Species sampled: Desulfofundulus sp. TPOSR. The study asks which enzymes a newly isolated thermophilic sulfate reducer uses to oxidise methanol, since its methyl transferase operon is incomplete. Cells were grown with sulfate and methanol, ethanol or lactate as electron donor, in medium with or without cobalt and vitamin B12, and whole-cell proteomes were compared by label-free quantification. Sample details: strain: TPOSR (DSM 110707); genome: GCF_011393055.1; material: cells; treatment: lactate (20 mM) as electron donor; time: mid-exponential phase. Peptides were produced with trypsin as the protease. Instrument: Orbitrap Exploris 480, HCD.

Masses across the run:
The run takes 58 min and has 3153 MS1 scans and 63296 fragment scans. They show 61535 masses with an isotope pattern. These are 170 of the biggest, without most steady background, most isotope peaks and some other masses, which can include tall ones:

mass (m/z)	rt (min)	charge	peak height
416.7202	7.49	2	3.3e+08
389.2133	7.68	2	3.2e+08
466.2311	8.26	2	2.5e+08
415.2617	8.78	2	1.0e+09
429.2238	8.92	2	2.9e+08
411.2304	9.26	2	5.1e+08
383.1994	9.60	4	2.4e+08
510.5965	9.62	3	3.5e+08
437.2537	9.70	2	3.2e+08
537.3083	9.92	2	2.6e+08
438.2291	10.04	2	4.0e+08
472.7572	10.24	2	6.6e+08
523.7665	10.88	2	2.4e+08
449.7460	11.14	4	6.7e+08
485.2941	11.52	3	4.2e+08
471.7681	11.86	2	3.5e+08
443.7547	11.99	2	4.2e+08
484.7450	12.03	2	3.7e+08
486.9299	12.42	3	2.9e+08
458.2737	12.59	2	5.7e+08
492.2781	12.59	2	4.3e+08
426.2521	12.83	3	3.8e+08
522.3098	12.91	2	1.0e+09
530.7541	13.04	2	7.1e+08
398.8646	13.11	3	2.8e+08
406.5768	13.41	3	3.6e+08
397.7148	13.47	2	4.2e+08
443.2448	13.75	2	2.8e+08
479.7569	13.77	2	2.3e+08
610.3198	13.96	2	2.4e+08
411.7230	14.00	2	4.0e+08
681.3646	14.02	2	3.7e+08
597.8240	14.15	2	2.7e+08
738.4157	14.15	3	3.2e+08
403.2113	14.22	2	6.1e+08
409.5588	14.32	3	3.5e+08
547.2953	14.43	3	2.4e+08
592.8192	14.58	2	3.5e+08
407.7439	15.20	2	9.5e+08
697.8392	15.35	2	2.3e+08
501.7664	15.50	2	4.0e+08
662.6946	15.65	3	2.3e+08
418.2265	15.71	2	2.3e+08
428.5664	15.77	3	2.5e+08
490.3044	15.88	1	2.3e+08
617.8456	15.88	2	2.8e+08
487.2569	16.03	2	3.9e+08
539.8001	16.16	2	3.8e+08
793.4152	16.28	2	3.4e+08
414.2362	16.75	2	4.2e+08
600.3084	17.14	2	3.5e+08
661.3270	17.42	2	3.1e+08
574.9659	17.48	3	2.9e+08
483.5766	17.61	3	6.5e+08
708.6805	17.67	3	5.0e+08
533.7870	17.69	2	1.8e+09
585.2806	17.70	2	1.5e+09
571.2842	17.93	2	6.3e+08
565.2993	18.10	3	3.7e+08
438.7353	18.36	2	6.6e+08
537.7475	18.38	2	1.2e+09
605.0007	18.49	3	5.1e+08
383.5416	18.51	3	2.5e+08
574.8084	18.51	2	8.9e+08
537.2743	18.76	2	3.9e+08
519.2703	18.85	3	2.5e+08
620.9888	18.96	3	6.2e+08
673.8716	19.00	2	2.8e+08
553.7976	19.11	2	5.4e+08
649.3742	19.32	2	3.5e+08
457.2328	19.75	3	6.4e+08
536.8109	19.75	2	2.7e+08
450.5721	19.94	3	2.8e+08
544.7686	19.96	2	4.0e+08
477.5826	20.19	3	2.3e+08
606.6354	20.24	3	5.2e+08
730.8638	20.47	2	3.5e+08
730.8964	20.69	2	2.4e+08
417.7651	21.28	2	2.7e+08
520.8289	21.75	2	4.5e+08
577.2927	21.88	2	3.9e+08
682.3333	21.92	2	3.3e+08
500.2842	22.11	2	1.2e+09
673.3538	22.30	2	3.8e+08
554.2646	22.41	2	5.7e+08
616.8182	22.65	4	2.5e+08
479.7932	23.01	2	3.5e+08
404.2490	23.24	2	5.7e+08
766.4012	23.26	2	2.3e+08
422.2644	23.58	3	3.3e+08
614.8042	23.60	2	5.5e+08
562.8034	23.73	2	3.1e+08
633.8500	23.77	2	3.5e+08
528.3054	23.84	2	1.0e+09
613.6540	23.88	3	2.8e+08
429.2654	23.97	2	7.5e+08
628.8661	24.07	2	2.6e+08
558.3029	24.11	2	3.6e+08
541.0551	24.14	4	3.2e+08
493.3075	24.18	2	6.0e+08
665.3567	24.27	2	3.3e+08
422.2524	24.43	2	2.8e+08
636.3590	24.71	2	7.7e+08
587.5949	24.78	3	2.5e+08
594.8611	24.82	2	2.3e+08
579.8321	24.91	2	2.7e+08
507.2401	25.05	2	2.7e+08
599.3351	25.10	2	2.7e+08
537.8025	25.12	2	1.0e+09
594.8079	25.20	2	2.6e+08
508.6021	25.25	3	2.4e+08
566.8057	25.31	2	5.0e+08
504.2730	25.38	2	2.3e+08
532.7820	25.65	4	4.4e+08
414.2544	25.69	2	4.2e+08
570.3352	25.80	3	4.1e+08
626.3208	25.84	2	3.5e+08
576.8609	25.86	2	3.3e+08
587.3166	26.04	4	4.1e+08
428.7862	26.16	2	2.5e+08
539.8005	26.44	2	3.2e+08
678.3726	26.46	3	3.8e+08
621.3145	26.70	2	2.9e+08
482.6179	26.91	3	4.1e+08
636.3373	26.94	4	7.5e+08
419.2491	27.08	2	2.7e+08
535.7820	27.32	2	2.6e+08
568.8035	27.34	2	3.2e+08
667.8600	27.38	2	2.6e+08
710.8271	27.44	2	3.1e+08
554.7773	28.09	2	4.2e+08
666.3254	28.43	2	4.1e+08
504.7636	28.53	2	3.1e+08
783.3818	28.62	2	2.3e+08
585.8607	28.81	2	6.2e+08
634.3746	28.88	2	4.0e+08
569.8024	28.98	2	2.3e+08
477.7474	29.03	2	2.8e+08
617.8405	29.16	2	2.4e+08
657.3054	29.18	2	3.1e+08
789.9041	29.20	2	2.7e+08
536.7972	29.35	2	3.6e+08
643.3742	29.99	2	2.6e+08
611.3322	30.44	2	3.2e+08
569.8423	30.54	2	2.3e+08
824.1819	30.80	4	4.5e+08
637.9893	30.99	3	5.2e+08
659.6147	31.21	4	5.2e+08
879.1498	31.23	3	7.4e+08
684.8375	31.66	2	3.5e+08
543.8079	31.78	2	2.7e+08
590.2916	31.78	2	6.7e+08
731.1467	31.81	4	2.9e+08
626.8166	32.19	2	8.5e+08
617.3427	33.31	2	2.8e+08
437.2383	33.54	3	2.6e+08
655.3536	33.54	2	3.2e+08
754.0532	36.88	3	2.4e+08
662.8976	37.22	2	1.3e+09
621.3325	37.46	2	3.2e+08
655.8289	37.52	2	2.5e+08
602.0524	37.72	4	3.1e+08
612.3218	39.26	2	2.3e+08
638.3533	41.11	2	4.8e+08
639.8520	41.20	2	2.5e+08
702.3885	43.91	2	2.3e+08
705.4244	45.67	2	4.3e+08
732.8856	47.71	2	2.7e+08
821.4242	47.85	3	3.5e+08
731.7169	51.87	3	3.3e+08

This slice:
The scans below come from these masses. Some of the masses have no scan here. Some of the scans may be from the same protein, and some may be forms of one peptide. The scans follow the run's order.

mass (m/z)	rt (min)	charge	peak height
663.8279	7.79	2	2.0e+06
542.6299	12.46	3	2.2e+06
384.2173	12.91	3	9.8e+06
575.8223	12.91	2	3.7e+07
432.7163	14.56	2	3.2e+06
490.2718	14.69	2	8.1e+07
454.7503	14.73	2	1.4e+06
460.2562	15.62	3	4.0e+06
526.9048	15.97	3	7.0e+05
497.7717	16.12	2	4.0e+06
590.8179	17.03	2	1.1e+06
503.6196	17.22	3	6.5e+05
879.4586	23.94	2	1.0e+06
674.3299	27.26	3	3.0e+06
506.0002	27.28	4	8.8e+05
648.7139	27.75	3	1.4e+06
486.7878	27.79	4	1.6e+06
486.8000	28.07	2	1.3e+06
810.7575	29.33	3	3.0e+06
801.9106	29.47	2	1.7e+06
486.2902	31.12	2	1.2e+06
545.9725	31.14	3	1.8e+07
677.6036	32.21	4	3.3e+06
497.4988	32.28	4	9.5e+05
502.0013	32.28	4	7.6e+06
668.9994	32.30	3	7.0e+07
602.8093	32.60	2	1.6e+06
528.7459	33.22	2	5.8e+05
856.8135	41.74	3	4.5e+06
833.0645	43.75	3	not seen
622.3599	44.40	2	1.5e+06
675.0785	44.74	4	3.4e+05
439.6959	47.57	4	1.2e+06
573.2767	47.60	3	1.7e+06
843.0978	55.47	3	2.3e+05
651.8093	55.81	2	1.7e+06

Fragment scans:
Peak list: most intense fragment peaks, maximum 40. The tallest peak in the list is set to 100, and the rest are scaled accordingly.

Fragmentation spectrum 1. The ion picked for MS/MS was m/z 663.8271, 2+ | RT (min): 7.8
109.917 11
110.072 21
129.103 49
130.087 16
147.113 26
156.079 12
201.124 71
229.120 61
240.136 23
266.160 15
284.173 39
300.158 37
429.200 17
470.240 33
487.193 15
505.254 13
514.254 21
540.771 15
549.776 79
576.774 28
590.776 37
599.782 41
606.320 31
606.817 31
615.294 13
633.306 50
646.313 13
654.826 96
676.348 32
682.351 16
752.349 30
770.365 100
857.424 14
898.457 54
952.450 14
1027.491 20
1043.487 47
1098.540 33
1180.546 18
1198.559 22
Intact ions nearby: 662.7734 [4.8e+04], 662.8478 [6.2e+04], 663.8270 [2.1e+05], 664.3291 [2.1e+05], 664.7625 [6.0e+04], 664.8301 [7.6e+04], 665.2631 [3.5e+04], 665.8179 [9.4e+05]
Plausible peptides:
#1 DLAEKHYGEHK (0.99)
Peak assignments: y1+ = 147.113, y2+ = 284.173, y4+ = 470.240, y5+ = 633.306, y6+ = 770.365, y7+ = 898.457, y8+ = 1027.491, y8++ = 514.254, y9+ = 1098.540, y9++ = 549.776, y10++ = 606.320, b2+ = 229.120, b3+ = 300.158, b4+ = 429.200, b7+ = 857.424, b9+ = 1043.487, b10+ = 1180.546, b10++ = 590.776, y1-H2O+ = 129.103, y1-NH3+ = 130.087, y2-H2O+ = 266.160, y5-H2O+ = 615.294, y6-H2O+ = 752.349, y8-H2O++ = 505.254, y9-H2O++ = 540.771, b6-H2O+ = 676.348, a2+ = 201.124, precursor-H2O++ = 654.826, Imm-H = 110.072, y10++ isotope = 606.817

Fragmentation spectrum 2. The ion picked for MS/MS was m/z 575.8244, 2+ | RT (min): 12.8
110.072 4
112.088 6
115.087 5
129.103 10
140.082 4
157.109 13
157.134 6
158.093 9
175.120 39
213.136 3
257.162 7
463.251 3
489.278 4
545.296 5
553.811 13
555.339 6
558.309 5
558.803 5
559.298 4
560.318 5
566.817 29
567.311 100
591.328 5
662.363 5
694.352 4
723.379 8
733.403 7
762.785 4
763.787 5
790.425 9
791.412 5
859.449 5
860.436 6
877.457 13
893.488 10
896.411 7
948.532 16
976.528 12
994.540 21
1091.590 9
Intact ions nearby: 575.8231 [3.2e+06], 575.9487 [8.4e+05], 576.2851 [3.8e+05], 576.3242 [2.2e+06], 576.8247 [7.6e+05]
Plausible peptides:
#1 RTGIYAAGSVR (0.99)
Peak assignments: y1+ = 175.120, y5+ = 489.278, y6+ = 560.318, y7+ = 723.379, y9+ = 893.488, y10+ = 994.540, b5+ = 591.328, b6+ = 662.363, b7+ = 733.403, b8+ = 790.425, b9+ = 877.457, b10+ = 976.528, y1-H2O+ = 157.109, y1-NH3+ = 158.093, y2-NH3+ = 257.162, b9-H2O+ = 859.449, b9-NH3+ = 860.436, a10+ = 948.532, precursor-H2O++ = 566.817, precursor-NH3++ = 567.311, Imm-R-NH3 = 112.088

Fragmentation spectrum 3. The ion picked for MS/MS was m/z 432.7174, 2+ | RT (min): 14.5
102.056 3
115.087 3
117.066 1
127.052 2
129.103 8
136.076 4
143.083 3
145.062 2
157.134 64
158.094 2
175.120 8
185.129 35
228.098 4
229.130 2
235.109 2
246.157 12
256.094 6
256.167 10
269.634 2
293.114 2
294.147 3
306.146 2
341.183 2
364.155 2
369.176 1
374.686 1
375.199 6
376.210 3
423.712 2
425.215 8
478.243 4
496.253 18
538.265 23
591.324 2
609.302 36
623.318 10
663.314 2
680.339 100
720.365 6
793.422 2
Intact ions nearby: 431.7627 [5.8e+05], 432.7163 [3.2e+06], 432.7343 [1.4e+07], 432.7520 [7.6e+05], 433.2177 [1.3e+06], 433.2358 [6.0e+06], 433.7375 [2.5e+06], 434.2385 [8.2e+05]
Plausible peptides:
#1 GSE[Dehydrated]LASYR (0.70)
#2 GS[Dehydrated]ELASYR (0.10)
Too few site-determining ions to place the modification firmly.
Peak assignments (first sequence): y1+ = 175.120, y3+ = 425.215, y4+ = 496.253, y6+ = 720.365, b2+ = 145.062, b3+ = 256.094, b4+ = 369.176, y1-NH3+ = 158.094, y4-H2O+ = 478.243, y5-H2O+ = 591.324, b2-H2O+ = 127.052, a2+ = 117.066, a3+ = 228.098, a4+ = 341.183, precursor-H2O++ = 423.712, Imm-Y = 136.076

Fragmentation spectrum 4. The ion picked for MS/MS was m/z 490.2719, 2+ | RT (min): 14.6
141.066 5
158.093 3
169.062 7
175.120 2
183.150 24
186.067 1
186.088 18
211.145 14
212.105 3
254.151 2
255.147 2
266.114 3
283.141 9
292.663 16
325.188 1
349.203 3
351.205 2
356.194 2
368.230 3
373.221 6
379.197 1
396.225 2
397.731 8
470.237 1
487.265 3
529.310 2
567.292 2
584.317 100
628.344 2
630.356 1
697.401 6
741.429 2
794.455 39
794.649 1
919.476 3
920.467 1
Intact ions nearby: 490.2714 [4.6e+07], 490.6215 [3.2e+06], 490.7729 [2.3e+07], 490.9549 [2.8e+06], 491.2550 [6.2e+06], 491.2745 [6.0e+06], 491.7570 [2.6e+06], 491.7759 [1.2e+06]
Plausible peptides:
#1 ANPLPNPTR (0.99)
Peak assignments: y1+ = 175.120, y3+ = 373.221, y4+ = 487.265, y5+ = 584.317, y5++ = 292.663, y6+ = 697.401, y6++ = 349.203, y7+ = 794.455, y7++ = 397.731, b2+ = 186.088, b3+ = 283.141, b4+ = 396.225, y3-NH3+ = 356.194, y4-NH3+ = 470.237, y5-NH3+ = 567.292, b2-NH3+ = 169.062, b3-NH3+ = 266.114, b4-NH3+ = 379.197, a2+ = 158.093, a3+ = 255.147, a4+ = 368.230, PL-CO internal = 183.150, PL internal = 211.145, NP internal = 212.105, NPL internal = 325.188
Another precursor seems to contribute: TQRLEIVTPERK (3+), giving y4+ = 529.310, b5+ = 628.344, y5+ = 630.356, b6+ = 741.429

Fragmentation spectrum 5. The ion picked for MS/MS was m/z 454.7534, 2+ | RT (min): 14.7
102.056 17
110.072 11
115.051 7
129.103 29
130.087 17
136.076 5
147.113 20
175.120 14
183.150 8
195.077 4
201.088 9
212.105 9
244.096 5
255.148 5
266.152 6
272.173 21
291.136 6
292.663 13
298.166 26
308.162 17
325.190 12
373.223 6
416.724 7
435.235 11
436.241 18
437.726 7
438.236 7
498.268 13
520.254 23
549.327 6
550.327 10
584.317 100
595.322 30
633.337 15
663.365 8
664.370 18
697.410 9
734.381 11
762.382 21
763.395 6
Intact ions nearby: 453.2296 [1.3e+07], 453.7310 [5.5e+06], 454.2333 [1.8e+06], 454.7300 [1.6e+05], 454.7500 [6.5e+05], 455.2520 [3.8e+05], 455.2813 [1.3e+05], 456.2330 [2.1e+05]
Compared with scan 4, the neutral mass is about 71.04 Da lighter. Recurring here: that scan's y1+, y3+, y5+, y5++ and y6+. Shifted by that mass: scan 4's b3+ to 212.105 (b2+ here), b4+ to 325.190 (b3+ here).
Plausible peptides:
#1 NPLPNPTR (0.95)
Peak assignments: y1+ = 175.120, y3+ = 373.223, y5+ = 584.317, y5++ = 292.663, y6+ = 697.410, b2+ = 212.105, b3+ = 325.190, b6+ = 633.337, b7+ = 734.381, b2-NH3+ = 195.077, b3-NH3+ = 308.162

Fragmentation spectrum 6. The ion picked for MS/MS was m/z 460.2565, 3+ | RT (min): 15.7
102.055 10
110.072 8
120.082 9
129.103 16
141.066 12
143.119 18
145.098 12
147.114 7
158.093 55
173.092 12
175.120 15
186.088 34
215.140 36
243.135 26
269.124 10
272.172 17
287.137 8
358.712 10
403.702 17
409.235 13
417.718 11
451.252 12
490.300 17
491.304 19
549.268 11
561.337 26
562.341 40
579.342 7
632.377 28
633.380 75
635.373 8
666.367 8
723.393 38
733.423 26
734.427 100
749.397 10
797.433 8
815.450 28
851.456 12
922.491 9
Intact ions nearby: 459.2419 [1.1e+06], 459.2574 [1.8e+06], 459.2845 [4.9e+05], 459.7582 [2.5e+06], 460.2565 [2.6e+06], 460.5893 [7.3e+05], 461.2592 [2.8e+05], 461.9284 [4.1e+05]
Plausible peptides:
#1 IELTAQGSAVHPR (0.99)
Peak assignments: y1+ = 175.120, y2+ = 272.172, y3+ = 409.235, y5+ = 579.342, y6+ = 666.367, y7+ = 723.393, y8+ = 851.456, y9+ = 922.491, b2+ = 243.135, y1-NH3+ = 158.093, y8-NH3++ = 417.718, a2+ = 215.140, Imm-E = 102.055, Imm-H = 110.072

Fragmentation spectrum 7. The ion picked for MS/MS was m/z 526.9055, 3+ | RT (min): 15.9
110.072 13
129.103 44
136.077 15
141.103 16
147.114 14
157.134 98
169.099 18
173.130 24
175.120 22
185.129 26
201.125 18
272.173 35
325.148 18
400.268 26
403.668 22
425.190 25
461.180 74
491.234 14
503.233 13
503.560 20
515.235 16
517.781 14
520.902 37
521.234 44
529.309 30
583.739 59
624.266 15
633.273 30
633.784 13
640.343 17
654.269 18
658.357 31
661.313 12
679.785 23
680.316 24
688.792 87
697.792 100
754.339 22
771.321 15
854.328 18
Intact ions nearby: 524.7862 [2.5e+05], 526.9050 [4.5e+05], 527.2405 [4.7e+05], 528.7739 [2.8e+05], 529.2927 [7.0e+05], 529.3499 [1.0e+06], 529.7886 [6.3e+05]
Plausible peptides:
#1 AIEVPEEDEEKPR + a calcium ion in place of two protons (+37.947 Da) (site open) (0.90)
Peak assignments: y1+ = 175.120, y2+ = 272.173, y3+ = 400.268, y4+ = 529.309, y5+ = 658.357, y9++ = 583.739, y10++ = 633.273, y11++ = 697.792, y12++ = 754.339, b2+ = 185.129, b11++ = 654.269, y5-H2O+ = 640.343, y10-H2O++ = 624.266, y11-H2O++ = 688.792, a2+ = 157.134, precursor-H2O+++ = 520.902, precursor-NH3+++ = 521.234

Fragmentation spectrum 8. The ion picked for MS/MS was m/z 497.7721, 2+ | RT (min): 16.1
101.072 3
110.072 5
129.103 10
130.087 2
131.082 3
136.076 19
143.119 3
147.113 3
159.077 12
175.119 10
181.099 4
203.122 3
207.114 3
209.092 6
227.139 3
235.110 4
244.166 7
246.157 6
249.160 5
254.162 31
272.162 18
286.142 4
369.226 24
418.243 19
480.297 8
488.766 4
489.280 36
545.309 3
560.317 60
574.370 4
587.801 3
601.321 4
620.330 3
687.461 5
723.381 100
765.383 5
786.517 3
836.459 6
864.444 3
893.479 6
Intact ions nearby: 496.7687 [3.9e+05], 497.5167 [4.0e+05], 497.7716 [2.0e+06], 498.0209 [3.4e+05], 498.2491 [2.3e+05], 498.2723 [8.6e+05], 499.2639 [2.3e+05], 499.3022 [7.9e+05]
Compared with scan 2, the neutral mass is about 156.10 Da lighter. Recurring here: that scan's y1+, y5+, y6+, y7+ and y9+.
Plausible peptides:
#1 TGIYAAGSVR (0.99)
Peak assignments: y1+ = 175.119, y4+ = 418.243, y5+ = 489.280, y6+ = 560.317, y7+ = 723.381, y8+ = 836.459, y9+ = 893.479, b2+ = 159.077, b3+ = 272.162, a2+ = 131.082, a3+ = 244.166, precursor-H2O++ = 488.766, YA-CO internal = 207.114, YA internal = 235.110, Imm-Y = 136.076

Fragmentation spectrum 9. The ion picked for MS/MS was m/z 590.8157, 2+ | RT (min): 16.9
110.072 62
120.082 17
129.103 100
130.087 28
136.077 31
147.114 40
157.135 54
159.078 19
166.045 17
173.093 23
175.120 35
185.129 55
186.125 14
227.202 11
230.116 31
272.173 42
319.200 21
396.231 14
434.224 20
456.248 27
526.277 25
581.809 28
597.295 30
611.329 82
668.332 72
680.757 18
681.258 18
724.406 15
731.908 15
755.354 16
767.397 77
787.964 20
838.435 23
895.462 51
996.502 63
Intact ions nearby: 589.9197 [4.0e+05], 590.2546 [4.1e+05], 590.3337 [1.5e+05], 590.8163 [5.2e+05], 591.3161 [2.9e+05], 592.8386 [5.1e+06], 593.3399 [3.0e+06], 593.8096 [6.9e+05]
Plausible peptides:
#1 LATGAVAYDATK (0.99)
Peak assignments: y1+ = 147.114, y3+ = 319.200, y4+ = 434.224, y5+ = 597.295, y6+ = 668.332, y7+ = 767.397, y8+ = 838.435, y9+ = 895.462, y10+ = 996.502, b2+ = 185.129, y1-H2O+ = 129.103, y1-NH3+ = 130.087, b5-H2O+ = 396.231, a2+ = 157.135, precursor-H2O++ = 581.809, TG internal = 159.078, AT internal = 173.093, ATG internal = 230.116, Imm-Y = 136.077

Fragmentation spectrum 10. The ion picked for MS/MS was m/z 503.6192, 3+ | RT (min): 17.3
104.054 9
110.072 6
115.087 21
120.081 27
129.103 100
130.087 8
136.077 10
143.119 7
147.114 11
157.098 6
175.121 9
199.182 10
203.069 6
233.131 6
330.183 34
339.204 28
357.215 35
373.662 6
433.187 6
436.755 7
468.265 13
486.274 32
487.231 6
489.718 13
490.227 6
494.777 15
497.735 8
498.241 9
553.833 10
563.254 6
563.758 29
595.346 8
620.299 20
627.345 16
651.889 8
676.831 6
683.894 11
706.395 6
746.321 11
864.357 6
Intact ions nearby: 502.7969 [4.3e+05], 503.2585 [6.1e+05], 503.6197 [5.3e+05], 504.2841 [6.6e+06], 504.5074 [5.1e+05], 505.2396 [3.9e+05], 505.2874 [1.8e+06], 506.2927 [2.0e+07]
Plausible peptides: unidentified

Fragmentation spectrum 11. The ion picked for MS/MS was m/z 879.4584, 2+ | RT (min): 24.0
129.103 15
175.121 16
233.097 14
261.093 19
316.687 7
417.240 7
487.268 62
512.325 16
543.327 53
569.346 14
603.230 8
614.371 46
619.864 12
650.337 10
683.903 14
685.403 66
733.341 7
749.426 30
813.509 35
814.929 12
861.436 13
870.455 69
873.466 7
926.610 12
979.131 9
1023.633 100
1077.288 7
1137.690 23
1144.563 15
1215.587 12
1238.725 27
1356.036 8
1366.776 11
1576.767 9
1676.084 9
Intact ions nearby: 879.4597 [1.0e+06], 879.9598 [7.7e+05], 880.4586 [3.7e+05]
Plausible peptides:
#1 EMMGATNPLKAAPGTIR (0.99)
Peak assignments: y1+ = 175.121, y5+ = 543.327, y6+ = 614.371, y7+ = 685.403, y8+ = 813.509, y10+ = 1023.633, y10++ = 512.325, y11+ = 1137.690, y11++ = 569.346, y12+ = 1238.725, y12++ = 619.864, y14+ = 1366.776, y14++ = 683.903, y15++ = 749.426, y16++ = 814.929, b2+ = 261.093, b11+ = 1144.563, b12+ = 1215.587, b6-H2O+ = 603.230, a2+ = 233.097, precursor-H2O++ = 870.455

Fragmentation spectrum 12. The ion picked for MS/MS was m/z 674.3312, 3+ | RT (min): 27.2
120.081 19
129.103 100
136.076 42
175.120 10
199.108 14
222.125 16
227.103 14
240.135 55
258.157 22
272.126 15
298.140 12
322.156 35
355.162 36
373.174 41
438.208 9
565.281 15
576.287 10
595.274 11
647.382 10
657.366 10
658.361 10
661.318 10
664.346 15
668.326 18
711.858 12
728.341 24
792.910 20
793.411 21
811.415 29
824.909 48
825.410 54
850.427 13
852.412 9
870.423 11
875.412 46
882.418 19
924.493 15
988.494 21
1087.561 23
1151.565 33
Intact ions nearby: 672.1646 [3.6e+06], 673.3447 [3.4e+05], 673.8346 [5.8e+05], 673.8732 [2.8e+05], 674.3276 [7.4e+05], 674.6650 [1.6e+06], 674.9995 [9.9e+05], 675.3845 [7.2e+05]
Plausible peptides:
#1 EKDPEATVYIFYKDM[Oxidation]R (0.99)
Peak assignments: y1+ = 175.120, y2+ = 322.156, y4+ = 565.281, y5+ = 728.341, y6+ = 875.412, y6++ = 438.208, y7+ = 988.494, y8+ = 1151.565, y8++ = 576.287, y11++ = 711.858, y13++ = 824.909, y14++ = 882.418, b3+ = 373.174, b8+ = 870.423, b13++ = 792.910, b14++ = 850.427, y2-CH4SO+ = 258.157, y5-CH4SO+ = 664.346, y6-CH4SO+ = 811.415, y7-CH4SO+ = 924.493, y8-CH4SO+ = 1087.561, b2-H2O+ = 240.135, b3-H2O+ = 355.162, b4-NH3++ = 227.103, b8-H2O+ = 852.412, precursor-H2O+++ = 668.326, PEA internal = 298.140, PEATVY internal = 661.318, Imm-F = 120.081, Imm-Y = 136.076, b13++ isotope = 793.411, y13++ isotope = 825.410

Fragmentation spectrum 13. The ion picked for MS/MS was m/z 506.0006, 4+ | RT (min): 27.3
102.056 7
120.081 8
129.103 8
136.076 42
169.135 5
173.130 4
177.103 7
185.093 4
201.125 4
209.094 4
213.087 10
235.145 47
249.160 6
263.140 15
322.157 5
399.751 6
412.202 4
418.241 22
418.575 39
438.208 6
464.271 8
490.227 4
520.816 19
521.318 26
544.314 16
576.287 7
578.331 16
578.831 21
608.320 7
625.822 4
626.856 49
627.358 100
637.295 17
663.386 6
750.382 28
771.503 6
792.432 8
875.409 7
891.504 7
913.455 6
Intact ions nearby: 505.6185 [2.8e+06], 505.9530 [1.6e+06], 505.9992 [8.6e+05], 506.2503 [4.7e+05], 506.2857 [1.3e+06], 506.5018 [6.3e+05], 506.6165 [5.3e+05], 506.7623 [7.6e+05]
Same neutral mass as scan 12, at another charge and at about the same time. The peaks in common include that scan's y2+, y6+, y6++ and y8++.
Plausible peptides:
#1 EKDPEATVYIFYKDM[Oxidation]R (0.90)
Peak assignments: y2+ = 322.157, y6+ = 875.409, y6++ = 438.208, y8++ = 576.287, y9++ = 625.822, a1+ = 102.056, Imm-F = 120.081, Imm-Y = 136.076

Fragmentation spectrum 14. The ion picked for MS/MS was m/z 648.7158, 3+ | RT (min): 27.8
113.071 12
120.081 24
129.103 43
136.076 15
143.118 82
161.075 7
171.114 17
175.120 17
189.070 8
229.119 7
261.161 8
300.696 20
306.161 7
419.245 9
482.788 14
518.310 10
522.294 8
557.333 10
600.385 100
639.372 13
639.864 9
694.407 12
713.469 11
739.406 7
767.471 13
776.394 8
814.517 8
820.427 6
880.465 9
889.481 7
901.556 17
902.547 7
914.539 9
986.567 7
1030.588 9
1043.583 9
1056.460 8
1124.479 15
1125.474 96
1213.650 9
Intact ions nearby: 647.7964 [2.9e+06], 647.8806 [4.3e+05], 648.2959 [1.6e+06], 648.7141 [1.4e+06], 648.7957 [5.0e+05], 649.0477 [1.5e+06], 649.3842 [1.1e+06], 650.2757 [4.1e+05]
Plausible peptides:
#1 VSKLEPLFESTIPVTKR (0.99)
Peak assignments: y1+ = 175.120, y5+ = 600.385, y5++ = 300.696, y6+ = 713.469, y7+ = 814.517, y8+ = 901.556, y9+ = 1030.588, y12++ = 694.407, b5+ = 557.333, b7+ = 767.471, b8+ = 914.539, b9+ = 1043.583, b9++ = 522.294, b11-H2O+ = 1213.650, Imm-F = 120.081

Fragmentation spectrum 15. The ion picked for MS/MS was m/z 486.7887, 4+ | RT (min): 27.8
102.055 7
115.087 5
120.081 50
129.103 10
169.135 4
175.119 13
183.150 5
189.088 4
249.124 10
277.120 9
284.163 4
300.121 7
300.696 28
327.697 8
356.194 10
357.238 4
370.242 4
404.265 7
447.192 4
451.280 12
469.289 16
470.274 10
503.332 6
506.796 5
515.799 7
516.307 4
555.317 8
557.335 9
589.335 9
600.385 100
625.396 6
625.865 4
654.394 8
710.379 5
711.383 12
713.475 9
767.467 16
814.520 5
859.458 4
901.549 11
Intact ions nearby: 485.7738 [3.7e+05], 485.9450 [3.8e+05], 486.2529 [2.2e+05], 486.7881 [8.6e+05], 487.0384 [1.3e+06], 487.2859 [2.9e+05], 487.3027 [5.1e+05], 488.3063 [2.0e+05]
The same neutral mass as scan 14, in a different charge state and at about the same time. Shared peaks include that scan's b5+, b7+, y1+, y5+, y5++, y6+, y7+ and y8+.
Plausible peptides:
#1 VSKLEPLFESTIPVTKR (0.99)
Peak assignments: y1+ = 175.119, y3+ = 404.265, y4+ = 503.332, y5+ = 600.385, y5++ = 300.696, y6+ = 713.475, y6++ = 357.238, y7+ = 814.520, y8+ = 901.549, y8++ = 451.280, y9++ = 515.799, y10++ = 589.335, b5+ = 557.335, b6+ = 654.394, b6++ = 327.697, b7+ = 767.467, y9-H2O++ = 506.796, ST internal = 189.088, FE-CO internal = 249.124, FE internal = 277.120, Imm-E = 102.055, Imm-F = 120.081

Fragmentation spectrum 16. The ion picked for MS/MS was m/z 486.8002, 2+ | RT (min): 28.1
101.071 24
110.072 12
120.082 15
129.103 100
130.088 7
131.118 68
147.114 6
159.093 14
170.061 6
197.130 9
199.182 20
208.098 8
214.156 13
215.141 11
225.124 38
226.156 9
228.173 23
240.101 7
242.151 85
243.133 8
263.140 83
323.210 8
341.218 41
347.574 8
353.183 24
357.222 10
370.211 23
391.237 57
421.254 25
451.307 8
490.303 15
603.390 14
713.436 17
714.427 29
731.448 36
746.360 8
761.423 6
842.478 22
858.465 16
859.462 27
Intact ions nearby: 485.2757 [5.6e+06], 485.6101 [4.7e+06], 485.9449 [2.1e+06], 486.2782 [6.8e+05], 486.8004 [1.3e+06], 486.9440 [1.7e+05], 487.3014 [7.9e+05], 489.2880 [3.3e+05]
Plausible peptides:
#1 LQQLVKPF (0.99)
Peak assignments: y2+ = 263.140, y3+ = 391.237, y4+ = 490.303, y5+ = 603.390, y6+ = 731.448, b2+ = 242.151, b3+ = 370.211, y6-NH3+ = 714.427, y7-NH3+ = 842.478, b2-NH3+ = 225.124, b3-NH3+ = 353.183, a2+ = 214.156, KP internal = 226.156, VK internal = 228.173, QLV internal = 341.218, Imm-Q = 101.071, Imm-F = 120.082

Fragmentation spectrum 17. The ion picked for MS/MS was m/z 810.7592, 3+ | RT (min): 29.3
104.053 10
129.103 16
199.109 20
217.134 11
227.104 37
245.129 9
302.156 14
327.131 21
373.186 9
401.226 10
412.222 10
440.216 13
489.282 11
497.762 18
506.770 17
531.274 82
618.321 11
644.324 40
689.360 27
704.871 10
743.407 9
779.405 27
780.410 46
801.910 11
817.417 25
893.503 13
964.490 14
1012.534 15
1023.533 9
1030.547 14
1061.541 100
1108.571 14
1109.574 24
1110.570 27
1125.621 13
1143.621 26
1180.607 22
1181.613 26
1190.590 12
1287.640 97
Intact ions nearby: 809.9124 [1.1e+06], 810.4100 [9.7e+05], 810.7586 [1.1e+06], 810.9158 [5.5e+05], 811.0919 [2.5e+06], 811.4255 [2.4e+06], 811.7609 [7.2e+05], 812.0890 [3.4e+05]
Plausible peptides:
#1 MGIVKAQQSSLPEPFQAENLS[Formyl]K (0.40)
Peak assignments: y4+ = 489.282, y5+ = 618.321, y6+ = 689.360, y7+ = 817.417, y8+ = 964.490, y9+ = 1061.541, y9++ = 531.274, y10+ = 1190.590, y11+ = 1287.640, y11++ = 644.324, b3+ = 302.156, b4+ = 401.226, b10+ = 1030.547, b11+ = 1143.621, y1-H2O+ = 129.103, b10-H2O+ = 1012.534, b10-H2O++ = 506.770, b11-H2O+ = 1125.621, PE-CO internal = 199.109, PF-CO internal = 217.134, PE internal = 227.104, PF internal = 245.129, Imm-M = 104.053

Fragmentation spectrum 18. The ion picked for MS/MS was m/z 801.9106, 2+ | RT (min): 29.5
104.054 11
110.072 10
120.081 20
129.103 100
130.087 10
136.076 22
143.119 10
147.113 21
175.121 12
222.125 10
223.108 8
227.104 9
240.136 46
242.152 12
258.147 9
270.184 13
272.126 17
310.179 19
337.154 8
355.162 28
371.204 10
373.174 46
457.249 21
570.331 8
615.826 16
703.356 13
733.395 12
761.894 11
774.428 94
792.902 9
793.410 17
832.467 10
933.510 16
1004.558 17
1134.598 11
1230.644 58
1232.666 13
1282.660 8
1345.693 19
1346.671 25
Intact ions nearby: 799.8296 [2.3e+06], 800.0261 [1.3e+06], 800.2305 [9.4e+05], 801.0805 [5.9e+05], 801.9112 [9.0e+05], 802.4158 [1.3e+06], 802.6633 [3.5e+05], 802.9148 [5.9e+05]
Relative to scan 12, this peptide measures about 418.17 Da lighter. Recurring here: scan 12's b3+. Moved by the same mass: scan 12's y4+ to 147.113 (y1+ here), y5+ to 310.179 (y2+ here), y6+ to 457.249 (y3+ here), y7+ to 570.331 (y4+ here), y8+ to 733.395 (y5+ here).
Plausible peptides:
#1 EKDPEATVYIFYK (0.99)
Peak assignments: y1+ = 147.113, y2+ = 310.179, y3+ = 457.249, y4+ = 570.331, y5+ = 733.395, y6+ = 832.467, y7+ = 933.510, y8+ = 1004.558, y10+ = 1230.644, y10++ = 615.826, y11+ = 1345.693, b2+ = 258.147, b3+ = 373.174, y1-H2O+ = 129.103, y1-NH3+ = 130.087, b2-H2O+ = 240.136, b3-H2O+ = 355.162, precursor-H2O++ = 792.902, PE internal = 227.104, Imm-F = 120.081, Imm-Y = 136.076, precursor-H2O++ isotope = 793.410

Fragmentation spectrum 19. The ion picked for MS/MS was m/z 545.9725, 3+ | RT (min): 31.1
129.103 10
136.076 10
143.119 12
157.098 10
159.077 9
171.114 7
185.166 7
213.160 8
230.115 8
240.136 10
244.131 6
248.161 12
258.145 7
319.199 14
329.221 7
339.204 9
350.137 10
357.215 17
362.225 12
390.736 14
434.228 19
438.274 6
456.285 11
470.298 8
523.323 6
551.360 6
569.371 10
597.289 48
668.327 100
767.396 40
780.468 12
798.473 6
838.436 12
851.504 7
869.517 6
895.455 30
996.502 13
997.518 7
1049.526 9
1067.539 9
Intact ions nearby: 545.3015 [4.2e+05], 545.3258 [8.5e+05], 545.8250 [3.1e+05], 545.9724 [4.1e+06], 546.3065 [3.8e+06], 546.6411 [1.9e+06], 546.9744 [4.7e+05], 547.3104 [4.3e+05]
Compared with scan 9, this peptide measures about 455.28 Da heavier. Recurring here: scan 9's y3+, y4+, y5+, y6+, y7+, y8+, y9+ and y10+.
Plausible peptides:
#1 VGSIVLATGAVAYDATK (0.99)
Peak assignments: y2+ = 248.161, y3+ = 319.199, y4+ = 434.228, y5+ = 597.289, y6+ = 668.327, y7+ = 767.396, y8+ = 838.436, y9+ = 895.455, y10+ = 996.502, y11+ = 1067.539, b2+ = 157.098, b3+ = 244.131, b4+ = 357.215, b5+ = 456.285, b6+ = 569.371, b9+ = 798.473, b10+ = 869.517, y11-H2O+ = 1049.526, b4-H2O+ = 339.204, b5-H2O+ = 438.274, b6-H2O+ = 551.360, b9-H2O+ = 780.468, b10-H2O+ = 851.504, a2+ = 129.103, a4+ = 329.221, AV-CO internal = 143.119, TG internal = 159.077, AV internal = 171.114, IV-CO internal = 185.166, IV internal = 213.160, ATG internal = 230.115, GSI-H2O internal = 240.136, GSI internal = 258.145, AYD internal = 350.137, Imm-Y = 136.076

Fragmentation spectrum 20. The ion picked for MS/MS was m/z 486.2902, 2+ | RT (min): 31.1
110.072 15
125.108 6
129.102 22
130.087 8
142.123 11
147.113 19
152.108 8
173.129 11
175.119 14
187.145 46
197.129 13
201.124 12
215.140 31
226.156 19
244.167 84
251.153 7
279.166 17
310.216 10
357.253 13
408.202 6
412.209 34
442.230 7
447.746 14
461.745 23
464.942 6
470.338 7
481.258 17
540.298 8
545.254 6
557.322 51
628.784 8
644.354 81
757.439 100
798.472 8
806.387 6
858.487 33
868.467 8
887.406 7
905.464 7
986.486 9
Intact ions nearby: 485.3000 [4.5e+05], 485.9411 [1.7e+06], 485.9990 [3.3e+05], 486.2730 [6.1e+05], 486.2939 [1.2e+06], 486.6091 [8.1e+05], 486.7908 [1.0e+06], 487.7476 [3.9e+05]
Plausible peptides:
#1 LTISPWVR (0.99)
Peak assignments: y1+ = 175.119, y4+ = 557.322, y4++ = 279.166, y5+ = 644.354, y6+ = 757.439, y7+ = 858.487, b2+ = 215.140, y4-NH3+ = 540.298, b2-H2O+ = 197.129, b3-H2O+ = 310.216, a2+ = 187.145, IS-CO internal = 173.129, IS internal = 201.124

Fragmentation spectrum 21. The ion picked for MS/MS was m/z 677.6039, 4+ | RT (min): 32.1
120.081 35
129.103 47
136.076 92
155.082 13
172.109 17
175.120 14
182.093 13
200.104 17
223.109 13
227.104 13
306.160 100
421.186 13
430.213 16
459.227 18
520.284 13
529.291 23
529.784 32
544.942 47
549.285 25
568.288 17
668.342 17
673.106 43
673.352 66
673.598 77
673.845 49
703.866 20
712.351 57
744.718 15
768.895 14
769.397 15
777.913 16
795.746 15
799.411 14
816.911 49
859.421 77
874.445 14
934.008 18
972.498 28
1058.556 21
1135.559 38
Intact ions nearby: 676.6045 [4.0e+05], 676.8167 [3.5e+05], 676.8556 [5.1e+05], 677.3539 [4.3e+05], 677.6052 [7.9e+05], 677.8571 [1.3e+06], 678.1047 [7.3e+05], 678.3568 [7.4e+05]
Plausible peptides:
#1 QALYVKEKDPEATVYIFYKDMR (0.99)
Peak assignments: y1+ = 175.120, y2+ = 306.160, y3+ = 421.186, y4+ = 549.285, y5+ = 712.351, y6+ = 859.421, y6++ = 430.213, y7+ = 972.498, y8+ = 1135.559, y8++ = 568.288, y10++ = 668.342, y11++ = 703.866, y13++ = 816.911, y13+++ = 544.942, y18+++ = 744.718, b2+ = 200.104, b2-H2O+ = 182.093, b4-NH3+ = 459.227, b9-NH3+ = 1058.556, b9-H2O++ = 529.291, b9-NH3++ = 529.784, b14-H2O++ = 777.913, a2+ = 172.109, precursor-H2O++++ = 673.106, precursor-NH3++++ = 673.352, PE internal = 227.104, Imm-F = 120.081, Imm-Y = 136.076, precursor-NH3++++ isotope = 673.598, precursor-NH3++++ 2nd isotope = 673.845

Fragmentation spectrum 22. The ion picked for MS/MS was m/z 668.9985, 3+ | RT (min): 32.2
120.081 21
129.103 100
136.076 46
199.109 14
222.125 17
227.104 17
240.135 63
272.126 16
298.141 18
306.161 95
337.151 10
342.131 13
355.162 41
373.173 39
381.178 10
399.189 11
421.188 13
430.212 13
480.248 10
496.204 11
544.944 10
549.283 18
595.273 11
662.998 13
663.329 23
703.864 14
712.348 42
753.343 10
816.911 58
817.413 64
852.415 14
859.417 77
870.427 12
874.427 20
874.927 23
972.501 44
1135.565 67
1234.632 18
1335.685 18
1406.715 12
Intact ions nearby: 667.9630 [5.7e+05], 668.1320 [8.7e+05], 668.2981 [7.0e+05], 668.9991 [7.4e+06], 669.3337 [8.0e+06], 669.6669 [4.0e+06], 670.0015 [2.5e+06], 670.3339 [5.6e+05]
Compared with scan 12, this peptide measures about 16.00 Da lighter. Recurring here: scan 12's b3+ and b8+. Shifted by that mass, divided by the ion's charge: scan 12's y2+ to 306.161, y4+ to 549.283, y5+ to 712.348, y6+ to 859.417, y6++ to 430.212.
Plausible peptides:
#1 EKDPEATVYIFYKDMR (0.99)
Peak assignments: y2+ = 306.161, y3+ = 421.188, y4+ = 549.283, y5+ = 712.348, y6+ = 859.417, y6++ = 430.212, y7+ = 972.501, y8+ = 1135.565, y9+ = 1234.632, y10+ = 1335.685, y11+ = 1406.715, y11++ = 703.864, y13++ = 816.911, y13+++ = 544.944, y14++ = 874.427, b3+ = 373.173, b8+ = 870.427, b2-H2O+ = 240.135, b3-H2O+ = 355.162, b4-NH3++ = 227.104, b7-H2O+ = 753.343, b8-H2O+ = 852.415, precursor-H2O+++ = 662.998, precursor-NH3+++ = 663.329, PEA internal = 298.141, DPE internal = 342.131, PEAT internal = 399.189, Imm-F = 120.081, Imm-Y = 136.076, y13++ isotope = 817.413, y14++ isotope = 874.927

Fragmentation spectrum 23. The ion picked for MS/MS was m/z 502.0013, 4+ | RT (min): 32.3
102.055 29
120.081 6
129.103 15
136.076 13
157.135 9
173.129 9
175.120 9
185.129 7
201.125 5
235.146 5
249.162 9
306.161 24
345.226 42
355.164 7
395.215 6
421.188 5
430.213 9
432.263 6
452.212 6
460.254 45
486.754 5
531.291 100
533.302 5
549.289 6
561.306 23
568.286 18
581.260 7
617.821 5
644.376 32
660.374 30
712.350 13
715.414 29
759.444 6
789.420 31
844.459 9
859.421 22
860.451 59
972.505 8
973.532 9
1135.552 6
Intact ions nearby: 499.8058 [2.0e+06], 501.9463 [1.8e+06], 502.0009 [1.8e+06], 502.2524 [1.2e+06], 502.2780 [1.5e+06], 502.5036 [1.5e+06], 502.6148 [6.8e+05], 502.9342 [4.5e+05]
Same neutral mass as scan 22, in a different charge state and at about the same time. The peaks in common include that scan's y2+, y3+, y4+, y5+, y6+, y6++ and y7+.
Plausible peptides:
#1 EKDPEATVYIFYKDMR (0.99)
Peak assignments: y1+ = 175.120, y2+ = 306.161, y3+ = 421.188, y4+ = 549.289, y5+ = 712.350, y6+ = 859.421, y6++ = 430.213, y7+ = 972.505, y7++ = 486.754, y8++ = 568.286, y9++ = 617.821, b3-H2O+ = 355.164, b4-H2O+ = 452.212, b5-H2O+ = 581.260, a1+ = 102.055, Imm-F = 120.081, Imm-Y = 136.076
Another precursor seems to contribute: KFGVEVEALADGLR (3+), giving y3+ = 345.226, b4+ = 432.263, y4+ = 460.254, y5+ = 531.291, b5+ = 561.306, y6+ = 644.376, b6+ = 660.374, y7+ = 715.414, b7+ = 789.420, y8+ = 844.459, b8+ = 860.451

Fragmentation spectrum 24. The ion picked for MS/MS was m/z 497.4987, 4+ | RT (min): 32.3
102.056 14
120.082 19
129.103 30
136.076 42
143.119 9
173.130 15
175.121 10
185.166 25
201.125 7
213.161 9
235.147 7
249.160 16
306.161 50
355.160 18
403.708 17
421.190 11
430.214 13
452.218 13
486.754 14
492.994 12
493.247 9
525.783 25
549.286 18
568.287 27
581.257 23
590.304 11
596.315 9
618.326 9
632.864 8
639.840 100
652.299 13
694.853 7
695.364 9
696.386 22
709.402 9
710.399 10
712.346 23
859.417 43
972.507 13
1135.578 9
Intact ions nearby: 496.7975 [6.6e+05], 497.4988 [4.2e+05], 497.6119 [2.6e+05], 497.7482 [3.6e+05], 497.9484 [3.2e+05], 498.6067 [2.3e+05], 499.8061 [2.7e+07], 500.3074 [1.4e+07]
Against scan 22, this peptide measures about 18.01 Da lighter. Shared peaks include scan 22's y2+, y3+, y4+, y5+, y6+, y6++, y7+ and y8+. Shifted by that mass: that scan's b3+ to 355.160.
Plausible peptides:
#1 [Glu->pyro-Glu]-EKDPEATVYIFYKDMR (0.65)
Peak assignments: y1+ = 175.121, y2+ = 306.161, y3+ = 421.190, y4+ = 549.286, y5+ = 712.346, y6+ = 859.417, y6++ = 430.214, y7+ = 972.507, y7++ = 486.754, y8+ = 1135.578, y8++ = 568.287, b3+ = 355.160, b4+ = 452.218, b5+ = 581.257, b6+ = 652.299, y11-H2O++ = 694.853, y11-NH3++ = 695.364, precursor-H2O++++ = 492.994, precursor-NH3++++ = 493.247, TV-CO internal = 173.130, TV internal = 201.125, Imm-E = 102.056, Imm-F = 120.082, Imm-Y = 136.076

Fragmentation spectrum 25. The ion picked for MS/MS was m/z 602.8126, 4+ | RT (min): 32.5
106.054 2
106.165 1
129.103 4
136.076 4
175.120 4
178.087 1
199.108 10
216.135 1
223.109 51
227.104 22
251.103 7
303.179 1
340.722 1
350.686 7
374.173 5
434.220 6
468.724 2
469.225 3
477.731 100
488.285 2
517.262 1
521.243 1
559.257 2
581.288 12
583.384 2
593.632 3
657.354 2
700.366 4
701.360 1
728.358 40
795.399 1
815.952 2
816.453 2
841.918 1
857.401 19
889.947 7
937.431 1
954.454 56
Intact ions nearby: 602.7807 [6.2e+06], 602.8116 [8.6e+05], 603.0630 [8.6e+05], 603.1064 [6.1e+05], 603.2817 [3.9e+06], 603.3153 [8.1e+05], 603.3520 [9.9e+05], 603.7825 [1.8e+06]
Plausible peptides:
#1 GSAVHPRVWDLSFPEFFMQR as its M+2 isotope (0.90)
Peak assignments: y1+ = 175.120, y2+ = 303.179, y3+ = 434.220, y4+ = 581.288, y5+ = 728.358, y6+ = 857.401, y7+ = 954.454, y7++ = 477.731, y7-NH3+ = 937.431, y7-H2O++ = 468.724, PE-CO internal = 199.108, PE internal = 227.104, FPE internal = 374.173, FPEF internal = 521.243, y7-H2O++ isotope = 469.225

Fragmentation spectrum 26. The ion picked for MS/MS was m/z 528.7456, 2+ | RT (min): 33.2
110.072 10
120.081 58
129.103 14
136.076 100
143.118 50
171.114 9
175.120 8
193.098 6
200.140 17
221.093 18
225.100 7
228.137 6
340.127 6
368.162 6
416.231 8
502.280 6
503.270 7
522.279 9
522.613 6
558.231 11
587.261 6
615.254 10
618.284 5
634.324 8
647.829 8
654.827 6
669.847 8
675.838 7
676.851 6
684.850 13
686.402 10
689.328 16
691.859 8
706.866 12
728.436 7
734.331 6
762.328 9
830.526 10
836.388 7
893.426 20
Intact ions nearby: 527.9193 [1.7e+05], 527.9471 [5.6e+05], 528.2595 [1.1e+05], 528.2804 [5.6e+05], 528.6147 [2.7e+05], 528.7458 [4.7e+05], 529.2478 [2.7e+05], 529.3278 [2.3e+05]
Plausible peptides:
#1 YGFADSHFI (0.99)
Peak assignments: y3+ = 416.231, y4+ = 503.270, y5+ = 618.284, y6+ = 689.328, y7+ = 836.388, y8+ = 893.426, b2+ = 221.093, b3+ = 368.162, a2+ = 193.098, SH internal = 225.100, DSH internal = 340.127, Imm-H = 110.072, Imm-F = 120.081, Imm-Y = 136.076

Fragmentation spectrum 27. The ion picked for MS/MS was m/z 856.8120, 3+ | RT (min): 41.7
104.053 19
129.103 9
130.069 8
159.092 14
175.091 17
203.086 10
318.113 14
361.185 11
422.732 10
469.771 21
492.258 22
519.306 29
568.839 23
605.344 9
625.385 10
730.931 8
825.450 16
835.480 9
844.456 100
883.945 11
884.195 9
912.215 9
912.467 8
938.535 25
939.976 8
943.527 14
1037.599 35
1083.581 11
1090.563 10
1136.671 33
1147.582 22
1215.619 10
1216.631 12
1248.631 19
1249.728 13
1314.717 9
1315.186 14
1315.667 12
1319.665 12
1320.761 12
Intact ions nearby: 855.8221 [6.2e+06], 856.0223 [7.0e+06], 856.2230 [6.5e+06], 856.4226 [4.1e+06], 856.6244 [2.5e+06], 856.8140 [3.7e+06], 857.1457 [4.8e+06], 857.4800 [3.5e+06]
Plausible peptides: unassigned

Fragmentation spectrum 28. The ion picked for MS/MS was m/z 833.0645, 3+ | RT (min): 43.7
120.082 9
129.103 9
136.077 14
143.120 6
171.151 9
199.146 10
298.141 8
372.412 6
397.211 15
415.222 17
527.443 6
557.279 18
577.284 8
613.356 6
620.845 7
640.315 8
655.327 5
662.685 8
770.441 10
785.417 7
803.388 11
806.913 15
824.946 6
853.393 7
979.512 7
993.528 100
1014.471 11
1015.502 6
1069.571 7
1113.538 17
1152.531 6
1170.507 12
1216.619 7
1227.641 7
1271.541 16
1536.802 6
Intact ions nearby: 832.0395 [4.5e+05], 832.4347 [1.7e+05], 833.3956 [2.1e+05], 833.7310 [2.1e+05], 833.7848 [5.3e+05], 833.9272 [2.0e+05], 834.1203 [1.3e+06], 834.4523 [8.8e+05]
Plausible peptides:
#1 HLGFGQYPNVITGEMFEEMAAR (0.90)
Peak assignments: y5+ = 577.284, y7+ = 853.393, y10+ = 1170.507, y11+ = 1271.541, b6+ = 640.315, b7+ = 803.388, b9+ = 1014.471, b10+ = 1113.538, b10++ = 557.279, b12-H2O++ = 655.327, Imm-F = 120.082, Imm-Y = 136.077

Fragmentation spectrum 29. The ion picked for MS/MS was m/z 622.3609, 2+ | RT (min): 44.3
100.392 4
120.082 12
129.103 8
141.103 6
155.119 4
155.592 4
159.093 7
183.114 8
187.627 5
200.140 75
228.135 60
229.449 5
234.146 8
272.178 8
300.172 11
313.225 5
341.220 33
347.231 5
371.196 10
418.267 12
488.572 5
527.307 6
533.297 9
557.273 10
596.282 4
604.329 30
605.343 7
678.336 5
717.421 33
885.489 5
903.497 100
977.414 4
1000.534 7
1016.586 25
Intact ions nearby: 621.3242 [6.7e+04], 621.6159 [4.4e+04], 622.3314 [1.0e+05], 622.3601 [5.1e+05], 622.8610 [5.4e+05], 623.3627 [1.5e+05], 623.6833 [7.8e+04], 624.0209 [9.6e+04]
Plausible peptides:
#1 NLIWIADALSK (0.99)
Peak assignments: y2+ = 234.146, y3+ = 347.231, y4+ = 418.267, y5+ = 533.297, y6+ = 604.329, y7+ = 717.421, y8+ = 903.497, y9+ = 1016.586, b2+ = 228.135, b3+ = 341.220, b4+ = 527.307, y1-H2O+ = 129.103, y8-H2O+ = 885.489, a2+ = 200.140, a3+ = 313.225, IW-CO internal = 272.178, IW internal = 300.172, IADA internal = 371.196, Imm-W = 159.093

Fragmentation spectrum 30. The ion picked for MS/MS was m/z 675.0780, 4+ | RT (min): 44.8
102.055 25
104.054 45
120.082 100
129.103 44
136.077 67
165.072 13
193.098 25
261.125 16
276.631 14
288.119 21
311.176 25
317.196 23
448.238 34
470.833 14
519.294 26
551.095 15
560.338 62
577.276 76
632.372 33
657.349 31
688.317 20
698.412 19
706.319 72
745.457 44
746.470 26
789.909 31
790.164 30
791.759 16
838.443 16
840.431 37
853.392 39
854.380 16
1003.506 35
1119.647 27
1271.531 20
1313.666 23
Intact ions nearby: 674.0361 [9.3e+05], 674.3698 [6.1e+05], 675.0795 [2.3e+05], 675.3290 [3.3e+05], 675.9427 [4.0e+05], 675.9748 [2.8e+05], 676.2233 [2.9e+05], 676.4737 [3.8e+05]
Against scan 28, the neutral mass is about 200.11 Da heavier. Shared peaks include that scan's y5+, y7+ and y11+. Shifted by that mass: scan 28's b6+ to 840.431 (b8+ here), b7+ to 1003.506 (b9+ here), b10+ to 1313.666 (b12+ here).
Plausible peptides:
#1 LSHLGFGQYPNVITGEMFEEMAAR (0.90)
Peak assignments: y3+ = 317.196, y4+ = 448.238, y5+ = 577.276, y6+ = 706.319, y7+ = 853.392, y11+ = 1271.531, b8+ = 840.431, b9+ = 1003.506, b12+ = 1313.666, y6-H2O+ = 688.317, YP internal = 261.125, TGE internal = 288.119, Imm-E = 102.055, Imm-M = 104.054, Imm-F = 120.082, Imm-Y = 136.077

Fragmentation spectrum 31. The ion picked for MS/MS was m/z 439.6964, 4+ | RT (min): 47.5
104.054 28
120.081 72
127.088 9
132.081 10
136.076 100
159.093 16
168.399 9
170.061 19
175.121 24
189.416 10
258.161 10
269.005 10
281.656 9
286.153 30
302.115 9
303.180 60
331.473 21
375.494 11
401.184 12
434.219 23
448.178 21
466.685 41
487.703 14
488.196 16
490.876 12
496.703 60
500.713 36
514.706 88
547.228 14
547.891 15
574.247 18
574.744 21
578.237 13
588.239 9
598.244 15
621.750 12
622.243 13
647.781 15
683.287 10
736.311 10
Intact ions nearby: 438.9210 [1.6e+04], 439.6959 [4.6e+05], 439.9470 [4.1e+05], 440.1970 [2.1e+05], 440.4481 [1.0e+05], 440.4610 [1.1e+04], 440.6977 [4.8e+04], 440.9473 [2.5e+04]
Plausible peptides:
#1 VWDLSYPEFFMQR, carrying a calcium ion in place of two protons (+37.947 Da) at an undetermined site (0.90)
Peak assignments: y1+ = 175.121, y2+ = 303.180, y3+ = 434.219, y6++ = 448.178, y7++ = 496.703, y8++ = 578.237, y9++ = 621.750, b2+ = 286.153, b3+ = 401.184, y7-H2O++ = 487.703, y7-NH3++ = 488.196, a2+ = 258.161, WD internal = 302.115, Imm-M = 104.054, Imm-F = 120.081, Imm-Y = 136.076, Imm-W = 159.093

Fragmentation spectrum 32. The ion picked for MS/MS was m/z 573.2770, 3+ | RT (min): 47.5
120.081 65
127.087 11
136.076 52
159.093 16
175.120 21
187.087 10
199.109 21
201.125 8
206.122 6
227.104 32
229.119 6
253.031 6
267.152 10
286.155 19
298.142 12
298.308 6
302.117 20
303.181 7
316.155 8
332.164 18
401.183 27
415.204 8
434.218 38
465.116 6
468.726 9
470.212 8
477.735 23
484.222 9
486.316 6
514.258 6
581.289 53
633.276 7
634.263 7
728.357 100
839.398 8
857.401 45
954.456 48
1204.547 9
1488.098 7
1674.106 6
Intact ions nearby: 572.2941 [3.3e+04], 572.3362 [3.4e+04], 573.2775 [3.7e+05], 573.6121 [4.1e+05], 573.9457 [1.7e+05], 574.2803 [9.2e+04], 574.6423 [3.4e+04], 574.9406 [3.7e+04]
Compared with scan 31, this peptide measures about 37.95 Da lighter. The peaks in common include scan 31's b2+, b3+, y1+, y2+ and y3+. Moved by the same mass, divided by the ion's charge: scan 31's y7++ to 477.735.
Plausible peptides:
#1 VWDLSYPEFFMQR (0.99)
Peak assignments: y1+ = 175.120, y2+ = 303.181, y3+ = 434.218, y4+ = 581.289, y5+ = 728.357, y6+ = 857.401, y7+ = 954.456, y7++ = 477.735, y9+ = 1204.547, b2+ = 286.155, b3+ = 401.183, b4+ = 514.258, y6-H2O+ = 839.398, y7-H2O++ = 468.726, PE-CO internal = 199.109, LS internal = 201.125, PE internal = 227.104, DL internal = 229.119, WD internal = 302.117, Imm-F = 120.081, Imm-Y = 136.076, Imm-W = 159.093

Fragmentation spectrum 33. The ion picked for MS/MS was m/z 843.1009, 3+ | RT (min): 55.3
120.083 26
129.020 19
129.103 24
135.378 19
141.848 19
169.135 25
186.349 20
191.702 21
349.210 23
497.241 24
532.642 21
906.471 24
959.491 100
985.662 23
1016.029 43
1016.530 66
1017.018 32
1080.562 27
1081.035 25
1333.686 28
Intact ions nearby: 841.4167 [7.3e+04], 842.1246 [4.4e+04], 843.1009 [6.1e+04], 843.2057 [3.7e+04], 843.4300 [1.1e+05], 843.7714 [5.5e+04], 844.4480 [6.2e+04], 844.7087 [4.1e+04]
Plausible peptides:
#1 GGGPVELPEDMLKEMTGQLIAWR (0.60)
Peak assignments: y16++ = 959.491, y17++ = 1016.029, y18++ = 1080.562, b6+ = 497.241, y17++ isotope = 1016.530

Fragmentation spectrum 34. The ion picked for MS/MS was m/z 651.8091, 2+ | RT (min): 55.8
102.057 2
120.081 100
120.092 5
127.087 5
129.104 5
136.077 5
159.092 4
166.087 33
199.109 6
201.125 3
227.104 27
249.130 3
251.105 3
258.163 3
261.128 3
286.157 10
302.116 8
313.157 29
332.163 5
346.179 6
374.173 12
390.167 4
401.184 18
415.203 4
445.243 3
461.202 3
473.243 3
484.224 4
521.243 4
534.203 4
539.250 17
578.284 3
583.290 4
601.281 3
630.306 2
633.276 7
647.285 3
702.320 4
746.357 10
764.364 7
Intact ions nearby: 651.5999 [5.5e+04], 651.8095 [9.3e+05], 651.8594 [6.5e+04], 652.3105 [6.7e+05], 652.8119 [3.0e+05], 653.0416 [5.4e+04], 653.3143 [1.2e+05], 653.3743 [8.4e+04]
Against scan 32, this peptide measures about 415.21 Da lighter. The peaks in common include scan 32's b2+ and b3+. Shifted by that mass: that scan's y4+ to 166.087 (y1+ here), y5+ to 313.157 (y2+ here), y7+ to 539.250 (y4+ here).
Plausible peptides:
#1 VWDLSYPEFF (0.99)
Peak assignments: y1+ = 166.087, y2+ = 313.157, y4+ = 539.250, y5+ = 702.320, b2+ = 286.157, b3+ = 401.184, b6+ = 764.364, y4-H2O+ = 521.243, b5-H2O+ = 583.290, b6-H2O+ = 746.357, a2+ = 258.163, PE-CO internal = 199.109, LS internal = 201.125, PE internal = 227.104, SY internal = 251.105, WD internal = 302.116, PEF internal = 374.173, YPE internal = 390.167, Imm-E = 102.057, Imm-F = 120.081, Imm-Y = 136.077, Imm-W = 159.092

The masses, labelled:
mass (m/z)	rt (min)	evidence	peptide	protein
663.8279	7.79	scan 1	DLAEKHYGEHK	ndk
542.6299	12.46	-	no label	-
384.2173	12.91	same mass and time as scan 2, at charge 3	RTGIYAAGSVR	Putative adenylylsulfate reductase-associated electron transfer protein QmoB (A0A1M6L585)
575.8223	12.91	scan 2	RTGIYAAGSVR	Putative adenylylsulfate reductase-associated electron transfer protein QmoB (A0A1M6L585)
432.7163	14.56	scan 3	GSE[Dehydrated]LASYR (uncertain)	Putative adenylylsulfate reductase-associated electron transfer protein QmoB (A0A1M6L585), if the peptide is right
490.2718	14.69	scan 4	ANPLPNPTR	Putative adenylylsulfate reductase-associated electron transfer protein QmoB (A0A1M6L585)
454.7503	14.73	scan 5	NPLPNPTR	Putative adenylylsulfate reductase-associated electron transfer protein QmoB (A0A1M6L585)
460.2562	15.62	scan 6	IELTAQGSAVHPR	Putative adenylylsulfate reductase-associated electron transfer protein QmoB (A0A1M6L585)
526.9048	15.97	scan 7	AIEVPEEDEEKPR with a calcium ion in place of two protons (+37.947 Da); the site is not settled	Putative adenylylsulfate reductase-associated electron transfer protein QmoB (A0A1M6L585)
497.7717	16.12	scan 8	TGIYAAGSVR	Putative adenylylsulfate reductase-associated electron transfer protein QmoB (A0A1M6L585)
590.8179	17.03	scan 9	LATGAVAYDATK	Putative adenylylsulfate reductase-associated electron transfer protein QmoB (A0A1M6L585)
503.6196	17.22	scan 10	no label	-
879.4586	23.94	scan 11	EMMGATNPLKAAPGTIR	ndk
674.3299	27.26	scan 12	EKDPEATVYIFYKDM[Oxidation]R	Putative adenylylsulfate reductase-associated electron transfer protein QmoB (A0A1M6L585)
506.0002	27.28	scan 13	EKDPEATVYIFYKDM[Oxidation]R	Putative adenylylsulfate reductase-associated electron transfer protein QmoB (A0A1M6L585)
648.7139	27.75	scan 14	VSKLEPLFESTIPVTKR	FAD-dependent oxidoreductase (A0A6N7ITI2)
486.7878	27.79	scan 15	VSKLEPLFESTIPVTKR	FAD-dependent oxidoreductase (A0A6N7ITI2)
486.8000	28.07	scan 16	LQQLVKPF	Superfamily II DNA or RNA helicase, SNF2 family (A0A1M6IPZ6)
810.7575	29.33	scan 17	MGIVKAQQSSLPEPFQAENLS[Formyl]K (only a guess)	Putative adenylylsulfate reductase-associated electron transfer protein QmoB (A0A1M6L585), if the peptide is right
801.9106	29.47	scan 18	EKDPEATVYIFYK	Putative adenylylsulfate reductase-associated electron transfer protein QmoB (A0A1M6L585)
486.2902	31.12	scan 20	LTISPWVR	Putative adenylylsulfate reductase-associated electron transfer protein QmoB (A0A1M6L585)
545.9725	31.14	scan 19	VGSIVLATGAVAYDATK	Putative adenylylsulfate reductase-associated electron transfer protein QmoB (A0A1M6L585)
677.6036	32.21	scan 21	QALYVKEKDPEATVYIFYKDMR	Putative adenylylsulfate reductase-associated electron transfer protein QmoB (A0A1M6L585)
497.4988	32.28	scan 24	[Glu->pyro-Glu]-EKDPEATVYIFYKDMR (uncertain)	Putative adenylylsulfate reductase-associated electron transfer protein QmoB (A0A1M6L585), if the peptide is right
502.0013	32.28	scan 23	EKDPEATVYIFYKDMR	Putative adenylylsulfate reductase-associated electron transfer protein QmoB (A0A1M6L585)
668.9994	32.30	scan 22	EKDPEATVYIFYKDMR	Putative adenylylsulfate reductase-associated electron transfer protein QmoB (A0A1M6L585)
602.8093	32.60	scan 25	GSAVHPRVWDLSFPEFFMQR as its M+2 isotope	a variant or close relative of Putative adenylylsulfate reductase-associated electron transfer protein QmoB (A0A1M6L585)
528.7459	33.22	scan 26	YGFADSHFI	Putative adenylylsulfate reductase-associated electron transfer protein QmoB (A0A1M6L585)
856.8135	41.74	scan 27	no label	-
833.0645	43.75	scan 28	HLGFGQYPNVITGEMFEEMAAR	Putative adenylylsulfate reductase-associated electron transfer protein QmoB (A0A1M6L585)
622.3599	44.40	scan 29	NLIWIADALSK	Putative adenylylsulfate reductase-associated electron transfer protein QmoB (A0A1M6L585)
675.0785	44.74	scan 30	LSHLGFGQYPNVITGEMFEEMAAR	Putative adenylylsulfate reductase-associated electron transfer protein QmoB (A0A1M6L585)
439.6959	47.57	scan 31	VWDLSYPEFFMQR + a calcium ion in place of two protons (+37.947 Da) (site open)	Putative adenylylsulfate reductase-associated electron transfer protein QmoB (A0A1M6L585)
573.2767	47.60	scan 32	VWDLSYPEFFMQR	Putative adenylylsulfate reductase-associated electron transfer protein QmoB (A0A1M6L585)
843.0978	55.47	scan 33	GGGPVELPEDMLKEMTGQLIAWR (uncertain)	Superfamily II DNA or RNA helicase, SNF2 family (A0A1M6IPZ6), if the peptide is right
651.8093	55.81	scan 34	VWDLSYPEFF	Putative adenylylsulfate reductase-associated electron transfer protein QmoB (A0A1M6L585)

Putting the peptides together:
- Scans 1 and 11: 2 peptides of Nucleoside diphosphate kinase (ndk, A0A1M6DXY8, Desulfofundulus thermosubterraneus). These scans cover residues 43-53 and 86-102 of its 149 residues.
- Scans 2, 4, 5, 6, 7, 8, 9, 12, 13, 18, 19, 20, 21, 22, 23, 25, 26, 28, 29, 30, 31, 32 and 34: 19 peptides of Putative adenylylsulfate reductase-associated electron transfer protein QmoB (SAMN02745219_03060, A0A1M6L585, Desulfofundulus thermosubterraneus) or of its close relatives. Scans 3, 17 and 24 may belong here too.